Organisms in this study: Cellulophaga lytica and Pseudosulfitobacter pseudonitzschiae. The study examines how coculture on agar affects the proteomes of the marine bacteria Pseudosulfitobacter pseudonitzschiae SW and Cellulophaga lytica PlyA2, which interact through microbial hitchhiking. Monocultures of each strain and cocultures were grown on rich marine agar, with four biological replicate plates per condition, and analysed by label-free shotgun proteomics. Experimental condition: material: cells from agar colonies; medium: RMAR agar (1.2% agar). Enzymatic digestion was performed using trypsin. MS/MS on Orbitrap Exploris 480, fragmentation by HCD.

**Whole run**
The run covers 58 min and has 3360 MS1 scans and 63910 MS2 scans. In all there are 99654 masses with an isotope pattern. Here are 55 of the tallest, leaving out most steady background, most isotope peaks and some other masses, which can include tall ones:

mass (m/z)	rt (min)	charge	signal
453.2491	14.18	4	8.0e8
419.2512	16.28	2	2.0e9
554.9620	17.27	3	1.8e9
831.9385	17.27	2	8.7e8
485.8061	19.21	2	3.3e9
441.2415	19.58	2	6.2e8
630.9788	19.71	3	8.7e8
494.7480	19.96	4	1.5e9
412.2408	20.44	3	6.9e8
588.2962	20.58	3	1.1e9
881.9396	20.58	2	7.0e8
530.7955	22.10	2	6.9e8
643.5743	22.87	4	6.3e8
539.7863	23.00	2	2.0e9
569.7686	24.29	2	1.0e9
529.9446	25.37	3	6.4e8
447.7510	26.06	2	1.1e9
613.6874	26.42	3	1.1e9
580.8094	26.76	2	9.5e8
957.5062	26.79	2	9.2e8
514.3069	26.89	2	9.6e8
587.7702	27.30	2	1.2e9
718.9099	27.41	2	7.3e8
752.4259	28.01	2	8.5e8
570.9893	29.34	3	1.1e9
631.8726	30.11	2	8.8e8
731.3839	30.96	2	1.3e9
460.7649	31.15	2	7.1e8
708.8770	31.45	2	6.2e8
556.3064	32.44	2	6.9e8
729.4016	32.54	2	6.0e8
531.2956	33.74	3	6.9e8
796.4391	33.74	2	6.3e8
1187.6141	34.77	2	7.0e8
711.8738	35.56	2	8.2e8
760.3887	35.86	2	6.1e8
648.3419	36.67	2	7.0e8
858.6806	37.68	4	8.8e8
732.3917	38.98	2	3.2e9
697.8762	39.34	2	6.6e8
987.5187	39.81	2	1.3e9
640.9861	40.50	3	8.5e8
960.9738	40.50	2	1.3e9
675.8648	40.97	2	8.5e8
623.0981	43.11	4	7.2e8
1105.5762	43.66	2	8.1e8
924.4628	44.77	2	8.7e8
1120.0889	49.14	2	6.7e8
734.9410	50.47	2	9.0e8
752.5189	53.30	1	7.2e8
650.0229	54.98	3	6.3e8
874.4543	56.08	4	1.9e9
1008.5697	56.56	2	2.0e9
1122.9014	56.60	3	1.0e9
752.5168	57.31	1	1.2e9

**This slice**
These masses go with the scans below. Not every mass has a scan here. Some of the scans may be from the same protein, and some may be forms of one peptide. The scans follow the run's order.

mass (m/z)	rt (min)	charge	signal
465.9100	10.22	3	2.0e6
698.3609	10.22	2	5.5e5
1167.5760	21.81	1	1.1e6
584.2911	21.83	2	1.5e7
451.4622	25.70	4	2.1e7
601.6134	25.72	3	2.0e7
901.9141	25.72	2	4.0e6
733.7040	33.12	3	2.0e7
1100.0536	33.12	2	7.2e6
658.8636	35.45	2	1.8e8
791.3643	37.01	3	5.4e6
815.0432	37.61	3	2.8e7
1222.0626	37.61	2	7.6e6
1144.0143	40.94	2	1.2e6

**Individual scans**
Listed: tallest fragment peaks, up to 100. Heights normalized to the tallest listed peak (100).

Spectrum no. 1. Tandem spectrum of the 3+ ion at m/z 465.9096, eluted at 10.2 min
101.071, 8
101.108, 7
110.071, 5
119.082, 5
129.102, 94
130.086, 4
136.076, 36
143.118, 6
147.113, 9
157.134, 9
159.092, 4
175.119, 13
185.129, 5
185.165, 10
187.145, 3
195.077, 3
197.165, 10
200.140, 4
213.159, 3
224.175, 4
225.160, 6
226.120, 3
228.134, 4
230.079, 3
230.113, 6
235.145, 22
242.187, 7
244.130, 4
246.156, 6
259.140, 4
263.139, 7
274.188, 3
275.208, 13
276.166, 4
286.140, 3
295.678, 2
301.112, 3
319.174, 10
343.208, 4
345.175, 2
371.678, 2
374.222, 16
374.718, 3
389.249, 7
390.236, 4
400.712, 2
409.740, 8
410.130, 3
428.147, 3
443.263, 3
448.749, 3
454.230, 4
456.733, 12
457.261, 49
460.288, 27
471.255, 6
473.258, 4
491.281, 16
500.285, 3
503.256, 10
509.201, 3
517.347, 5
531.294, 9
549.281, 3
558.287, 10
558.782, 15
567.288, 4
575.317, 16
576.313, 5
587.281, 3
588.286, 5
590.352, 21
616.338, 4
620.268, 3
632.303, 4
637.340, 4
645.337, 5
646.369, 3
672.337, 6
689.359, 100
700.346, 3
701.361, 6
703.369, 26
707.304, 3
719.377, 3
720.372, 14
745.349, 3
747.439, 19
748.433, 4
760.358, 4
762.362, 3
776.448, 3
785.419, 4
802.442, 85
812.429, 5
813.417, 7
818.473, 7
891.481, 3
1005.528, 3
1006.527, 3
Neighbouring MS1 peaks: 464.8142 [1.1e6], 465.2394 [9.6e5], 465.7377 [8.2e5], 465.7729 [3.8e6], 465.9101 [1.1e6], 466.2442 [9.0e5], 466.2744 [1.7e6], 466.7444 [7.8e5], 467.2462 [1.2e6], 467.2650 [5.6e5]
Peptide candidates:
1) YVQNDSVVTDKK: 0.99
Assignments: 101.07 = imm Q; 101.11 = imm K; 129.10 = y1-H2O+; 130.09 = y1-NH3+; 136.08 = imm Y; 147.11 = y1+; 235.15 = a2+; 263.14 = b2+; 275.21 = y2+; 295.68 = y5++; 390.24 = y3+; 491.28 = y4+; 503.26 = y9++; 558.29 = y10-H2O++; 558.78 = y10-NH3++; 567.29 = y10++; 590.35 = y5+; 620.27 = b5+; 707.30 = b6+; 776.45 = y7+; 891.48 = y8+; 1005.53 = y9+; 1006.53 = y9+ 13C
Likely co-fragmented peptide: KLNDAITR, 2+, precursor 465.77. Ions: 175.12 = y1+; 242.19 = b2+; 276.17 = y2+; 389.25 = y3+; 460.29 = y4+; 471.26 = b4+; 575.32 = y5+; 689.36 = y6+; 802.44 = y7+

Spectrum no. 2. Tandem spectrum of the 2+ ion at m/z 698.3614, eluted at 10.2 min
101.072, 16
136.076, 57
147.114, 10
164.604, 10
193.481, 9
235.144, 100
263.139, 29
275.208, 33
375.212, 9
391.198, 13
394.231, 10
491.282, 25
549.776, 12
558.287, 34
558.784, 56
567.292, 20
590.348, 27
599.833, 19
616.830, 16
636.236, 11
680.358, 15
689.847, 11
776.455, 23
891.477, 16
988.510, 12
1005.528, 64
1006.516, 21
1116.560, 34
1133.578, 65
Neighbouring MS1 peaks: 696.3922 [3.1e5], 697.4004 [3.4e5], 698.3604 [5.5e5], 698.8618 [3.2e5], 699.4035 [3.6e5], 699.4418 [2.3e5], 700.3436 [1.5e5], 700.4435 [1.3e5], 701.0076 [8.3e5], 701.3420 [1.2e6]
Same neutral mass as scan 1, in a different charge state and at about the same time. Shared peaks include scan 1's y1+, y2+, y4+, y5+, y7+, y8+, y9+ and y10++.
Peptide candidates:
1) YVQNDSVVTDKK: 0.99
Assignments: 101.07 = imm Q; 136.08 = imm Y; 147.11 = y1+; 235.14 = a2+; 263.14 = b2+; 275.21 = y2+; 391.20 = b3+; 491.28 = y4+; 558.29 = y10-H2O++; 558.78 = y10-NH3++; 567.29 = y10++; 590.35 = y5+; 616.83 = y11++; 689.85 = precursor-NH3++; 776.46 = y7+; 891.48 = y8+; 1005.53 = y9+; 1116.56 = y10-NH3+; 1133.58 = y10+

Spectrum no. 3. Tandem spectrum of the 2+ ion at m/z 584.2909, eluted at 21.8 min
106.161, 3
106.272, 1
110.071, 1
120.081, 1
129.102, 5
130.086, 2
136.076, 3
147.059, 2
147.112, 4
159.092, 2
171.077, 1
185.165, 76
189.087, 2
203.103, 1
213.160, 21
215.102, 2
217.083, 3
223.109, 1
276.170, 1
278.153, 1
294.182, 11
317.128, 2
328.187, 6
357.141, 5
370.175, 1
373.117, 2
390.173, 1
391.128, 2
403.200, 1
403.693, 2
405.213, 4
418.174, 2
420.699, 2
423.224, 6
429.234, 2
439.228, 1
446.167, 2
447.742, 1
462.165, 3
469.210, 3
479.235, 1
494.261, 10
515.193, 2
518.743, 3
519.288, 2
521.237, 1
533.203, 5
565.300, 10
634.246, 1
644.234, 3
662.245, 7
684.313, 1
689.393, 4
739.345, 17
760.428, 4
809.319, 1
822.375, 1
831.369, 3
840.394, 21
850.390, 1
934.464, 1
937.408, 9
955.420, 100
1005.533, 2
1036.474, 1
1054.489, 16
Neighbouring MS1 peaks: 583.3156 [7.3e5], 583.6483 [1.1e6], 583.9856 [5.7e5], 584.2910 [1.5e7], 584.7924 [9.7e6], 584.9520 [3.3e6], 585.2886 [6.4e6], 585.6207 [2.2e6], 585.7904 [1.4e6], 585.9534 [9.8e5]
Peptide candidates:
1) LVDTC[+71.0371]AAEFK: 0.90
Assignments: 120.08 = imm F; 129.10 = y1-H2O+; 130.09 = y1-NH3+; 147.11 = y1+; 185.17 = a2+; 189.09 = int DT-CO; 213.16 = b2+; 215.10 = int VD; 217.08 = int DT; 276.17 = y2-H2O+; 294.18 = y2+; 317.13 = int C[+71.0371]AA; 328.19 = b3+; 370.18 = y6++; 373.12 = int DTC[+71.0371]-H2O; 391.13 = int DTC[+71.0371]; 405.21 = y3-H2O+; 418.17 = int TC[+71.0371]AA; 420.70 = y7++; 423.22 = y3+; 429.23 = b4+; 462.17 = int DTC[+71.0371]A; 469.21 = y8-H2O++; 494.26 = y4+; 518.74 = y9-H2O++; 565.30 = y5+; 739.35 = y6+; 822.38 = y7-H2O+; 840.39 = y7+; 937.41 = y8-H2O+; 955.42 = y8+; 1036.47 = y9-H2O+; 1054.49 = y9+

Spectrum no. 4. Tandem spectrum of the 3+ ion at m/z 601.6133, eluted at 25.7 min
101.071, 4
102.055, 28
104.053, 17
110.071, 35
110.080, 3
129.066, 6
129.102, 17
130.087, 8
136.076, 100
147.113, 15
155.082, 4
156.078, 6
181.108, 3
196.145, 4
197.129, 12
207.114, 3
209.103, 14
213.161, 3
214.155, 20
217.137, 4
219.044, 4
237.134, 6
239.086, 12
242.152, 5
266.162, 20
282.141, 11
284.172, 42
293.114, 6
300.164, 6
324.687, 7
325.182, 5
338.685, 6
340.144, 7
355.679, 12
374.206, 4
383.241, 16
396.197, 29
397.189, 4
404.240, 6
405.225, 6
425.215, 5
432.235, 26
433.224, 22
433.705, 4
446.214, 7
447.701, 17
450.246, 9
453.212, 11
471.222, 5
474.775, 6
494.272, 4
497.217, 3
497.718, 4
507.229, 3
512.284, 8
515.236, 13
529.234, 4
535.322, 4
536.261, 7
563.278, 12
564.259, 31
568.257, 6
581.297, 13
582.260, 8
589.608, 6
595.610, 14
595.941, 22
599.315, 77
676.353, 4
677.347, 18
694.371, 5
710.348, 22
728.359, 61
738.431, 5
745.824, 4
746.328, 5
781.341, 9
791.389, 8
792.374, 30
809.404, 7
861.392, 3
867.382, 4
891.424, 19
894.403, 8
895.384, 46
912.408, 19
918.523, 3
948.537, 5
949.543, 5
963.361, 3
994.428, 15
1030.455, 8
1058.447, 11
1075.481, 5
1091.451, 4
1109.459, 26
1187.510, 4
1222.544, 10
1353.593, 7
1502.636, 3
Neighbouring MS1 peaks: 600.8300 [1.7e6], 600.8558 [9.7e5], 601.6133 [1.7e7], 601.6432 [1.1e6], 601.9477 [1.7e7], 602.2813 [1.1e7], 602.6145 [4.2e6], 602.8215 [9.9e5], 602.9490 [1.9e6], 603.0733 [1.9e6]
Peptide candidates:
1) QIAHMLDCYESEVHK: 0.90
Assignments: 101.07 = a1+; 102.06 = imm E; 104.05 = imm M; 110.07 = imm H; 129.10 = y1-H2O+; 130.09 = y1-NH3+; 136.08 = imm Y; 147.11 = y1+; 181.11 = int AH-CO; 209.10 = int AH; 214.16 = a2+; 219.04 = int DC; 237.13 = int VH; 242.15 = b2+; 266.16 = y2-H2O+; 282.14 = b5-H2O++; 284.17 = y2+; 293.11 = int YE; 300.16 = y5++; 338.69 = b6-H2O++; 340.14 = int AHM; 355.68 = y6-H2O++; 383.24 = y3+; 396.20 = b7-H2O++; 432.24 = b4-H2O+; 433.22 = b4-NH3+; 446.21 = y7++; 447.70 = b8-H2O++; 450.25 = b4+; 453.21 = int SEVH; 494.27 = y4-H2O+; 497.22 = int HMLD; 497.72 = y8++; 512.28 = y4+; 529.23 = b9-H2O++; 563.28 = b5-H2O+; 564.26 = b5-NH3+; 595.61 = precursor-H2O+++; 595.94 = precursor-NH3+++; 599.32 = y5+; 676.35 = b6-H2O+; 677.35 = b6-NH3+; 694.37 = b6+; 710.35 = y6-H2O+; 728.36 = y6+; 745.82 = y12++; 746.33 = y12++ 13C; 781.34 = y13++; 791.39 = b7-H2O+; 792.37 = b7-NH3+; 809.40 = b7+; 891.42 = y7+; 894.40 = b8-H2O+; 895.38 = b8-NH3+; 912.41 = b8+; 994.43 = y8+; 1058.45 = b9-NH3+; 1075.48 = b9+; 1091.45 = y9-H2O+; 1109.46 = y9+; 1222.54 = y10+; 1353.59 = y11+; 1502.64 = b13-NH3+

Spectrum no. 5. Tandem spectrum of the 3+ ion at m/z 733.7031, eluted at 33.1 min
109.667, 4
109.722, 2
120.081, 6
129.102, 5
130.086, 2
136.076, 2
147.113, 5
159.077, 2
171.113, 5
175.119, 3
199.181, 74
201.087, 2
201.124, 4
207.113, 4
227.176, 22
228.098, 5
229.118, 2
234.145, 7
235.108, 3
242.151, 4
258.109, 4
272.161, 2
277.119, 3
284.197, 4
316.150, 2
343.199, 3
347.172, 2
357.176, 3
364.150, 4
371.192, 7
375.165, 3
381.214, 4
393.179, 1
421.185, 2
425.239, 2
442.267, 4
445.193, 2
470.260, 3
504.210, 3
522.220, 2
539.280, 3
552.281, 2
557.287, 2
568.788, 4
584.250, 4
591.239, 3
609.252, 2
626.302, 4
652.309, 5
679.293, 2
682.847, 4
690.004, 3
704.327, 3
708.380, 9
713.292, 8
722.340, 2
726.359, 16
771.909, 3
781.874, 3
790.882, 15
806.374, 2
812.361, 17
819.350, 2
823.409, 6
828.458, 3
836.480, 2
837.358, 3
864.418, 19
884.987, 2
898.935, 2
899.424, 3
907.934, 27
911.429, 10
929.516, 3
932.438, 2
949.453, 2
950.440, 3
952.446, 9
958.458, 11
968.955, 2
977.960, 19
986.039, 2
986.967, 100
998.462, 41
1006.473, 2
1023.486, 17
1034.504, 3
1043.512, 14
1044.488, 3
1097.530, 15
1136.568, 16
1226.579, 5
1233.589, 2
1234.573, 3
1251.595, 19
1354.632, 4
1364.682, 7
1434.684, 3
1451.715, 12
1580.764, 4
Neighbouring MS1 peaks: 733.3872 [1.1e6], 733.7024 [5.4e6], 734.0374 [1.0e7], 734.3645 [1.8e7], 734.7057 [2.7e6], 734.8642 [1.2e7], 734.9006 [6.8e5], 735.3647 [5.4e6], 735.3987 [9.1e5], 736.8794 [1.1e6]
Peptide candidates:
1) IIGTSFESLDLAEDRGNFSK: 0.99
Assignments: 120.08 = imm F; 129.10 = y1-H2O+; 130.09 = y1-NH3+; 147.11 = y1+; 159.08 = int GT; 199.18 = a2+; 201.09 = int AE; 201.12 = int SL; 207.11 = int SF-CO; 227.18 = b2+; 229.12 = int LD; 234.15 = y2+; 235.11 = int SF; 272.16 = int IGT; 277.12 = int FE; 284.20 = b3+; 316.15 = int SLD; 364.15 = int SFE; 381.21 = y3+; 393.18 = int GTSF; 445.19 = int ESLD; 552.28 = y5+; 568.79 = y10++; 626.30 = y11++; 682.85 = y12++; 708.38 = y6+; 726.36 = y13++; 781.87 = y14-H2O++; 790.88 = y14++; 806.37 = y7-NH3+; 823.41 = y7+; 864.42 = y15++; 898.94 = y16-H2O++; 899.42 = y16-NH3++; 907.93 = y16++; 949.45 = y17-H2O++; 952.45 = y8+; 958.46 = y17++; 977.96 = y18-H2O++; 986.97 = y18++; 1023.49 = y9+; 1034.50 = y19-H2O++; 1043.51 = y19++; 1136.57 = y10+; 1233.59 = y11-H2O+; 1234.57 = y11-NH3+; 1251.60 = y11+; 1364.68 = y12+; 1434.68 = y13-NH3+; 1451.72 = y13+; 1580.76 = y14+
Likely co-fragmented peptide: LGAEVSVVEYMDR, 2+, precursor 734.36. Ions: 171.11 = b2+; 175.12 = y1+; 242.15 = b3+; 371.19 = b4+; 421.19 = y3+; 470.26 = b5+; 584.25 = y4+; 713.29 = y5+; 812.36 = y6+; 911.43 = y7+; 998.46 = y8+; 1097.53 = y9+; 1226.58 = y10+; 1354.63 = y12+

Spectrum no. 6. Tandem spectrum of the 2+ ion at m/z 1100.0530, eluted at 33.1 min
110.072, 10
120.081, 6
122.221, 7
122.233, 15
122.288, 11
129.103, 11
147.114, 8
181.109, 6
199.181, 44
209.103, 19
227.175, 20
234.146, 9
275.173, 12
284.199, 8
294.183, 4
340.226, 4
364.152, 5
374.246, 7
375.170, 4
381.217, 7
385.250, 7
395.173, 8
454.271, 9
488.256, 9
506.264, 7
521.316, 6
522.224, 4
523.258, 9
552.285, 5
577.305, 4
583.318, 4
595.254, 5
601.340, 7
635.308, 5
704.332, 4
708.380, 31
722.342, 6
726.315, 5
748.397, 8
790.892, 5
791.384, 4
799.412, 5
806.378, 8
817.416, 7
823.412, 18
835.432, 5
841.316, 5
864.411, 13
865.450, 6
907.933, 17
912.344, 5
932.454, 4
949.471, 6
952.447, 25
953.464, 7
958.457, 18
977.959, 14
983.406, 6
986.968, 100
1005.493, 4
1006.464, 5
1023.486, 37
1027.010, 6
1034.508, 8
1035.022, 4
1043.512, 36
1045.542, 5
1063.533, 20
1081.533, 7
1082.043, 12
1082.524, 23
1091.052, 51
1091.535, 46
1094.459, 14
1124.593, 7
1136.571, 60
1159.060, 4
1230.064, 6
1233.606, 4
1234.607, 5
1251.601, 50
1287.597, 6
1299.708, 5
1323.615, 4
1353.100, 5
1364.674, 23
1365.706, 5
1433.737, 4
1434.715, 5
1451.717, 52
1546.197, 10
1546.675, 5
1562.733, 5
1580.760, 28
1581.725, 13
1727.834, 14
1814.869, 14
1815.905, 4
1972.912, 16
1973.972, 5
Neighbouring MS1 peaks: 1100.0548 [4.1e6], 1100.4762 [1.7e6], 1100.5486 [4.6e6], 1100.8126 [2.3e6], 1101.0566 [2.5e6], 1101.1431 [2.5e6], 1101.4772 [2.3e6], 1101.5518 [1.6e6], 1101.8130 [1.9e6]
Same neutral mass as scan 5, at another charge and at about the same time. Recurring here: that scan's y13+, y14+, y14++, y15++, y16++, y17++, y18++ and y19++.
Peptide candidates:
1) IIGTSFESLDLAEDRGNFSK: 0.99
Assignments: 120.08 = imm F; 129.10 = y1-H2O+; 147.11 = y1+; 199.18 = a2+; 227.18 = b2+; 234.15 = y2+; 284.20 = b3+; 364.15 = int SFE; 381.22 = y3+; 385.25 = b4+; 454.27 = b5-H2O+; 552.29 = y5+; 601.34 = b6-H2O+; 708.38 = y6+; 748.40 = b7+; 790.89 = y14++; 806.38 = y7-NH3+; 817.42 = b8-H2O+; 823.41 = y7+; 835.43 = b8+; 864.41 = y15++; 907.93 = y16++; 952.45 = y8+; 958.46 = y17++; 977.96 = y18-H2O++; 986.97 = y18++; 1005.49 = y9-H2O+; 1006.46 = y9-NH3+; 1023.49 = y9+; 1027.01 = b19++; 1034.51 = y19-H2O++; 1043.51 = y19++; 1063.53 = b10+; 1091.05 = precursor-H2O++; 1091.54 = precursor-NH3++; 1136.57 = y10+; 1233.61 = y11-H2O+; 1234.61 = y11-H2O+ 13C; 1251.60 = y11+; 1364.67 = y12+; 1451.72 = y13+; 1562.73 = y14-H2O+; 1580.76 = y14+; 1727.83 = y15+; 1814.87 = y16+; 1972.91 = y18+

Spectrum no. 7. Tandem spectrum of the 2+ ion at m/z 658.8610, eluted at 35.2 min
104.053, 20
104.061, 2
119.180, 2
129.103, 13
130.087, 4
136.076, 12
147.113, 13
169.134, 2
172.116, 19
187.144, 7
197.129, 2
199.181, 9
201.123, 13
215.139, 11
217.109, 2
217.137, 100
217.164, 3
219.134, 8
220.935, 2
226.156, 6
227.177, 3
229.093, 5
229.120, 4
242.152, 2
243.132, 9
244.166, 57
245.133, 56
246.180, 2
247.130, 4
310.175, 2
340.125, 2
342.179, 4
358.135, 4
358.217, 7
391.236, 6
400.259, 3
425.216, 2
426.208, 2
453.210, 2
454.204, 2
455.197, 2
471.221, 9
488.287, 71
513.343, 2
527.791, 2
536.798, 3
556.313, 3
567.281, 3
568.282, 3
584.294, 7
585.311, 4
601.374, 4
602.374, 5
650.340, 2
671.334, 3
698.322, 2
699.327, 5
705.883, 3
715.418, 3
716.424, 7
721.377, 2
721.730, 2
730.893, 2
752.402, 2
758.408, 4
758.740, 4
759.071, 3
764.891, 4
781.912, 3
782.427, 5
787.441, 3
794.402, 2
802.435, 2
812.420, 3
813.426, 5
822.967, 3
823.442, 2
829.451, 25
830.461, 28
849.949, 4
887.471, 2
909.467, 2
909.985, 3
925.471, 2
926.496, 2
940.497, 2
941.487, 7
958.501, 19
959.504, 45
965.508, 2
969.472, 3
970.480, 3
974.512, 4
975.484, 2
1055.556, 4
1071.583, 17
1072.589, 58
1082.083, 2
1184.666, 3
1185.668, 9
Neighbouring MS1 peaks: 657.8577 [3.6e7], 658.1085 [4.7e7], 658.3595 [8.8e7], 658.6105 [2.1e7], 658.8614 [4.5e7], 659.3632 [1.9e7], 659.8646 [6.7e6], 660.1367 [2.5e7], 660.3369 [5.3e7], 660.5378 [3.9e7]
Peptide candidates:
1) MLLENNIPFPK at M+1: 0.99
Assignments: 104.05 = imm M; 129.10 = y1-H2O+; 130.09 = y1-NH3+; 147.11 = y1+; 199.18 = int LL-CO; 215.14 = int LE-CO; 217.14 = a2+; 226.16 = y2-H2O+; 227.18 = int LL; 229.09 = int NN; 243.13 = int LE; 244.17 = y2+; 245.13 = b2+; 340.13 = int ENN-H2O; 342.18 = int NNI; 358.14 = int ENN; 358.22 = b3+; 391.24 = y3+; 471.22 = int LENN; 488.29 = y4+; 601.37 = y5+; 602.37 = y5+ 13C; 698.32 = b6-NH3+; 699.33 = b6-NH3+ 13C; 715.42 = y6+; 716.42 = y6+ 13C; 812.42 = y7-NH3+; 813.43 = y7-NH3+ 13C; 829.45 = y7+; 830.46 = y7+ 13C; 925.47 = b8+; 940.50 = y8-H2O+; 958.50 = y8+; 959.50 = y8+ 13C; 1071.58 = y9+; 1072.59 = y9+ 13C; 1184.67 = y10+; 1185.67 = y10+ 13C

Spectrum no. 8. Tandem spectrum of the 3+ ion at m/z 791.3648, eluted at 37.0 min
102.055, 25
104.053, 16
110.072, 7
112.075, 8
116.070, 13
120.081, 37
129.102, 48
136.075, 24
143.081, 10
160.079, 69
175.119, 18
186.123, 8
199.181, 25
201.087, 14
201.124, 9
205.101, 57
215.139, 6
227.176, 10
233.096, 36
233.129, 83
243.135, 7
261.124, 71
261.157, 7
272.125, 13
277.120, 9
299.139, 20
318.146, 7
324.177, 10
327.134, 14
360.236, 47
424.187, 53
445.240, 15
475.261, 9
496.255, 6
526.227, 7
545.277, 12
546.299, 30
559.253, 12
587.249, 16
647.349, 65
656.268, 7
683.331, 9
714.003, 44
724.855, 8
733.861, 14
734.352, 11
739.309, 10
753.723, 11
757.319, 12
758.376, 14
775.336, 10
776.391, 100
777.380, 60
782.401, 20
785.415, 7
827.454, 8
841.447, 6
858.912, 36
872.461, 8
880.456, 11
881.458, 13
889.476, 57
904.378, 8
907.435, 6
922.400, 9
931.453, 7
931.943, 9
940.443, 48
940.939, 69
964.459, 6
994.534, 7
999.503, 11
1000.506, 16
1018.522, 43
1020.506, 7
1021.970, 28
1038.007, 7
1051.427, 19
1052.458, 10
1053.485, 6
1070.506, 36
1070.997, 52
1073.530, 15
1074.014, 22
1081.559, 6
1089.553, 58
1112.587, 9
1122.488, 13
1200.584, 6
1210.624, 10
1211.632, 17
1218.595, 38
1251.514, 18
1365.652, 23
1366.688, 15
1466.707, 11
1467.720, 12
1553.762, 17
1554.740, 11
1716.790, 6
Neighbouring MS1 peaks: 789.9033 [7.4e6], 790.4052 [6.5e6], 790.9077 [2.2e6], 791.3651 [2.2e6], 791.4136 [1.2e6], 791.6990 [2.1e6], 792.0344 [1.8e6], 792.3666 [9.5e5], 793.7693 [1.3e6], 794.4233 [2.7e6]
Peptide candidates:
1) MTPYYYSTFEAEIETADGKR: 0.99
Assignments: 102.06 = imm E; 104.05 = imm M; 120.08 = imm F; 136.08 = imm Y; 175.12 = y1+; 186.12 = int GK; 201.09 = int EA; 205.10 = a2+; 215.14 = int EI-CO; 233.10 = b2+; 233.13 = int PY-CO; 243.14 = int EI; 261.12 = int PY; 277.12 = int FE; 299.14 = int YY-CO; 324.18 = y6++; 327.13 = int YY; 360.24 = y3+; 424.19 = int PYY; 445.24 = y8++; 475.26 = y4+; 545.28 = y10++; 546.30 = y5+; 587.25 = int PYYY; 647.35 = y6+; 656.27 = b5+; 683.33 = y12++; 714.00 = y18+++; 724.86 = y13-H2O++; 733.86 = y13++; 758.38 = y7-H2O+; 776.39 = y7+; 777.38 = y14++; 858.91 = y15++; 872.46 = y8-NH3+; 889.48 = y8+; 931.94 = y16-NH3++; 940.44 = y16++; 940.94 = y16++ 13C; 1000.51 = y9-H2O+; 1018.52 = y9+; 1021.97 = y17++; 1070.51 = y18++; 1089.55 = y10+; 1200.58 = y11-H2O+; 1218.60 = y11+; 1365.65 = y12+; 1466.71 = y13+; 1467.72 = y13+ 13C; 1553.76 = y14+; 1716.79 = y15+

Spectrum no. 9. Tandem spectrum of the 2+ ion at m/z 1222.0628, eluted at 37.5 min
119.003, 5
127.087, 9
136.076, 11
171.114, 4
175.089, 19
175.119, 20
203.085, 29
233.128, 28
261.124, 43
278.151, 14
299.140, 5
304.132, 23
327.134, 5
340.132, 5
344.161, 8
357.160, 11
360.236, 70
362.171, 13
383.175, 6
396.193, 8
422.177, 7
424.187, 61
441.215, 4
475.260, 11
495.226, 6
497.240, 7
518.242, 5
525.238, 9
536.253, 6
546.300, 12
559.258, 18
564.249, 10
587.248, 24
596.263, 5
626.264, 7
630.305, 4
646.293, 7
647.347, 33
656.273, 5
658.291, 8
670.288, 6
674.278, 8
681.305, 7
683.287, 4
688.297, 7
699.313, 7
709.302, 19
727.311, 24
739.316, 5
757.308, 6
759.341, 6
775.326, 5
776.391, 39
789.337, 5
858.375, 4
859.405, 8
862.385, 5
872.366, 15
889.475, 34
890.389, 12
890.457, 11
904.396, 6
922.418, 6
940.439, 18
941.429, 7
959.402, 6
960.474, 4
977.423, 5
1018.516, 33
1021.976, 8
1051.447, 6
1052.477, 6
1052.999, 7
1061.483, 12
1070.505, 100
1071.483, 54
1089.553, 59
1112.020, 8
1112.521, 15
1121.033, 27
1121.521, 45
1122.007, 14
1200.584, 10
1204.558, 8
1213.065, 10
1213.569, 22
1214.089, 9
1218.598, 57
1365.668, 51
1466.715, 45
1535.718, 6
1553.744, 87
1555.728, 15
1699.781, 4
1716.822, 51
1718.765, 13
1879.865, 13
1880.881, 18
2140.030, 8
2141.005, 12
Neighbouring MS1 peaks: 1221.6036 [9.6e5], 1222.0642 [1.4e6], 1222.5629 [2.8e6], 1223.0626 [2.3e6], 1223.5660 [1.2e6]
Compared with scan 8, the neutral mass is about 71.04 Da heavier. The peaks in common include that scan's y11+, y12+, y13+, y14+, y15+, y16++, y17++ and y18++. Moved by the same mass: scan 8's b2+ to 304.13 (b3+ here), b5+ to 727.31 (b6+ here).
Peptide candidates:
1) AMTPYYYSTFEAEIETADGKR: 0.99
Assignments: 136.08 = imm Y; 175.09 = a2+; 175.12 = y1+; 203.09 = b2+; 233.13 = int PY-CO; 261.12 = int PY; 299.14 = int YY-CO; 304.13 = b3+; 327.13 = int YY; 344.16 = int TPY-H2O; 360.24 = y3+; 362.17 = int TPY; 383.18 = b4-H2O+; 424.19 = int PYY; 475.26 = y4+; 525.24 = int TPYY; 536.25 = a5+; 546.30 = y5+; 564.25 = b5+; 587.25 = int PYYY; 647.35 = y6+; 674.28 = int PYYYS; 699.31 = a6+; 709.30 = b6-H2O+; 727.31 = b6+; 775.33 = int PYYYST; 776.39 = y7+; 872.37 = b7-H2O+; 889.48 = y8+; 940.44 = y16++; 959.40 = b8-H2O+; 1018.52 = y9+; 1021.98 = y17++; 1061.48 = y18-H2O++; 1070.51 = y18++; 1089.55 = y10+; 1112.02 = y19-H2O++; 1112.52 = y19-H2O++ 13C; 1121.03 = y19++; 1200.58 = y11-H2O+; 1213.07 = precursor-H2O++; 1213.57 = precursor-H2O++ 13C; 1218.60 = y11+; 1365.67 = y12+; 1466.72 = y13+; 1553.74 = y14+; 1699.78 = y15-NH3+; 1716.82 = y15+; 1879.87 = y16+; 1880.88 = y16+ 13C

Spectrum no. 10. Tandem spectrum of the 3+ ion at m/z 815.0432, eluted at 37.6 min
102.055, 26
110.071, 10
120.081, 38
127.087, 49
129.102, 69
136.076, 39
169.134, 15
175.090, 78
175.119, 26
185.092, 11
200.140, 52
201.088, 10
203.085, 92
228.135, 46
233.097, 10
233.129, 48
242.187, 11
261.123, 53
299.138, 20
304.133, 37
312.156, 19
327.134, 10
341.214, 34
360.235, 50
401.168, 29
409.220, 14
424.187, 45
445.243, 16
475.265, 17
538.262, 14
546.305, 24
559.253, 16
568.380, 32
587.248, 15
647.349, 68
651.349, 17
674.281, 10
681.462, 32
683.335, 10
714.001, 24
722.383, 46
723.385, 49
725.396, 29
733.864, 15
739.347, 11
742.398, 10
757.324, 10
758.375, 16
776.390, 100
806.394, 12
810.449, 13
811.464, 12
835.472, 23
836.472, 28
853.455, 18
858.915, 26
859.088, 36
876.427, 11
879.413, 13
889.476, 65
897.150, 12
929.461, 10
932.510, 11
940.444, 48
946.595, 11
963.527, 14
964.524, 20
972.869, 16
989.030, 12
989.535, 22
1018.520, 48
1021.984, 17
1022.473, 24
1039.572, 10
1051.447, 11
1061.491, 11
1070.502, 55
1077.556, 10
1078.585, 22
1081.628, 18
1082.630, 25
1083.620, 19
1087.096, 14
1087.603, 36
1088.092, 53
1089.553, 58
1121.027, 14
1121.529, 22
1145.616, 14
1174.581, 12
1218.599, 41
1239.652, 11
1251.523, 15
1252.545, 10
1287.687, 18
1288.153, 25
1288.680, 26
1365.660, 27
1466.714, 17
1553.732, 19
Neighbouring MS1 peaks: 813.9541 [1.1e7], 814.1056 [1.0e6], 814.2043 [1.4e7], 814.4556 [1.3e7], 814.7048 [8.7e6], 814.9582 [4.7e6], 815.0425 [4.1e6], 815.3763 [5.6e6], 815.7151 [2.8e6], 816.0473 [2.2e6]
The same neutral mass as scan 9, in a different charge state and at about the same time. Shared peaks include that scan's y11+, y12+, y13+, y14+, y16++, y17++, y18++ and y19++.
Peptide candidates:
1) AMTPYYYSTFEAEIETADGKR: 0.99
Assignments: 102.06 = imm E; 120.08 = imm F; 136.08 = imm Y; 175.09 = a2+; 175.12 = y1+; 201.09 = int EA; 203.09 = b2+; 233.10 = int MT; 233.13 = int PY-CO; 261.12 = int PY; 299.14 = int YY-CO; 304.13 = b3+; 327.13 = int YY; 360.24 = y3+; 424.19 = int PYY; 445.24 = y8++; 475.27 = y4+; 546.31 = y5+; 587.25 = int PYYY; 647.35 = y6+; 674.28 = int PYYYS; 683.34 = y12++; 714.00 = y18+++; 733.86 = y13++; 758.38 = y7-H2O+; 776.39 = y7+; 858.92 = y15++; 889.48 = y8+; 940.44 = y16++; 1018.52 = y9+; 1021.98 = y17++; 1061.49 = y18-H2O++; 1070.50 = y18++; 1089.55 = y10+; 1121.03 = y19++; 1121.53 = y19++ 13C; 1218.60 = y11+; 1365.66 = y12+; 1466.71 = y13+; 1553.73 = y14+

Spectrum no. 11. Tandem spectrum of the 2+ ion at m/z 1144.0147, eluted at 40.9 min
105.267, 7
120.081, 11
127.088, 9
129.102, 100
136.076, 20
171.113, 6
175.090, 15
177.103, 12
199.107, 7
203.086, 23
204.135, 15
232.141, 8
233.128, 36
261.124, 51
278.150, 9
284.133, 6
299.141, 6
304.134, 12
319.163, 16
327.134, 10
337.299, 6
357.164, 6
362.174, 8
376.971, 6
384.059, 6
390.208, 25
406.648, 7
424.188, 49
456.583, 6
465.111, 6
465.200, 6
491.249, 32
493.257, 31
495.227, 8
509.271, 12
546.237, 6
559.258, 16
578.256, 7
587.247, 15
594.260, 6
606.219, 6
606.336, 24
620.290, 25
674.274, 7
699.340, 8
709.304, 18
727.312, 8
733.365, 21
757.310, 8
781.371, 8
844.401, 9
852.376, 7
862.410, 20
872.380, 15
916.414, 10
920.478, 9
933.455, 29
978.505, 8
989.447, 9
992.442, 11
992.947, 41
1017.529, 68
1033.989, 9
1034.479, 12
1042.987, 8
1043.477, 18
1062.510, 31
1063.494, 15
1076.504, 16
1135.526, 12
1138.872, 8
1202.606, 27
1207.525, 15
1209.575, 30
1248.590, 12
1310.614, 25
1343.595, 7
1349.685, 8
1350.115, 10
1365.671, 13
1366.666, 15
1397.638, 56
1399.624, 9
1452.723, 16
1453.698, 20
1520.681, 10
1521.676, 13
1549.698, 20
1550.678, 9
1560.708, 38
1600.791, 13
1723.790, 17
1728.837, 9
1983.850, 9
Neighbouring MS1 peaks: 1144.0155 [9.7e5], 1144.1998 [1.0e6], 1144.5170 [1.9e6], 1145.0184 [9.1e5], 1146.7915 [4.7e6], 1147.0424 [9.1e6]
Against scan 10, the neutral mass is about 156.09 Da lighter. The peaks in common include that scan's b2+ and b3+. Shifted by that mass: scan 10's y3+ to 204.14 (y2+ here), y4+ to 319.16 (y3+ here), y6+ to 491.25 (y5+ here), y7+ to 620.29 (y6+ here), y9+ to 862.41 (y8+ here).
Peptide candidates:
1) AMTPYYYSTFEAEIETADGK: 0.99
Assignments: 120.08 = imm F; 129.10 = y1-H2O+; 136.08 = imm Y; 175.09 = a2+; 203.09 = b2+; 204.14 = y2+; 304.13 = b3+; 319.16 = y3+; 362.17 = int TPY; 424.19 = int PYY; 465.20 = int STFE; 491.25 = y5+; 546.24 = b5-H2O+; 587.25 = int PYYY; 620.29 = y6+; 709.30 = b6-H2O+; 727.31 = b6+; 733.37 = y7+; 844.40 = y8-H2O+; 862.41 = y8+; 872.38 = b7-H2O+; 916.41 = y9-NH3+; 933.46 = y9+; 992.44 = y17++; 1042.99 = y18++; 1062.51 = y10+; 1207.53 = b10-H2O+; 1209.58 = y11+; 1310.61 = y12+; 1397.64 = y13+; 1560.71 = y14+; 1723.79 = y15+; 1983.85 = y17+

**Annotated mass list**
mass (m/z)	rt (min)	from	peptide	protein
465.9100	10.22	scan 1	YVQNDSVVTDKK	Carbamoyl-phosphate synthase, large subunit (F0RGH4)
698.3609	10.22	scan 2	YVQNDSVVTDKK	Carbamoyl-phosphate synthase, large subunit (F0RGH4)
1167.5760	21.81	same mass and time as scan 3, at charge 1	LVDTC[+71.0371]AAEFK	Carbamoyl-phosphate synthase, large subunit (F0RGH4)
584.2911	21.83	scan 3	LVDTC[+71.0371]AAEFK	Carbamoyl-phosphate synthase, large subunit (F0RGH4)
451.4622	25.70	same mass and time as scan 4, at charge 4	QIAHMLDCYESEVHK	Carbamoyl-phosphate synthase, large subunit (F0RGH4)
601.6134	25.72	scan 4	QIAHMLDCYESEVHK	Carbamoyl-phosphate synthase, large subunit (F0RGH4)
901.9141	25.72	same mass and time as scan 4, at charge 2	QIAHMLDCYESEVHK	Carbamoyl-phosphate synthase, large subunit (F0RGH4)
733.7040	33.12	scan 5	IIGTSFESLDLAEDRGNFSK	Carbamoyl-phosphate synthase, large subunit (F0RGH4)
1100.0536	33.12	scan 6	IIGTSFESLDLAEDRGNFSK	Carbamoyl-phosphate synthase, large subunit (F0RGH4)
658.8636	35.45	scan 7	MLLENNIPFPK at M+1	Carbamoyl-phosphate synthase, large subunit (F0RGH4)
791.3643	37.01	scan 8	MTPYYYSTFEAEIETADGKR	Carbamoyl-phosphate synthase, large subunit (F0RGH4)
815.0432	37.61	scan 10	AMTPYYYSTFEAEIETADGKR	Carbamoyl-phosphate synthase, large subunit (F0RGH4)
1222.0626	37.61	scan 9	AMTPYYYSTFEAEIETADGKR	Carbamoyl-phosphate synthase, large subunit (F0RGH4)
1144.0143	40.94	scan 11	AMTPYYYSTFEAEIETADGK	Carbamoyl-phosphate synthase, large subunit (F0RGH4)

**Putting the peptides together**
- Scans 1, 2, 3, 4, 5, 6, 7, 8, 9, 10 and 11: 8 peptides of Carbamoyl-phosphate synthase, large subunit (Celly_0164, F0RGH4). These scans cover residues 500-514, 527-569 and 670-700 of its 950 residues.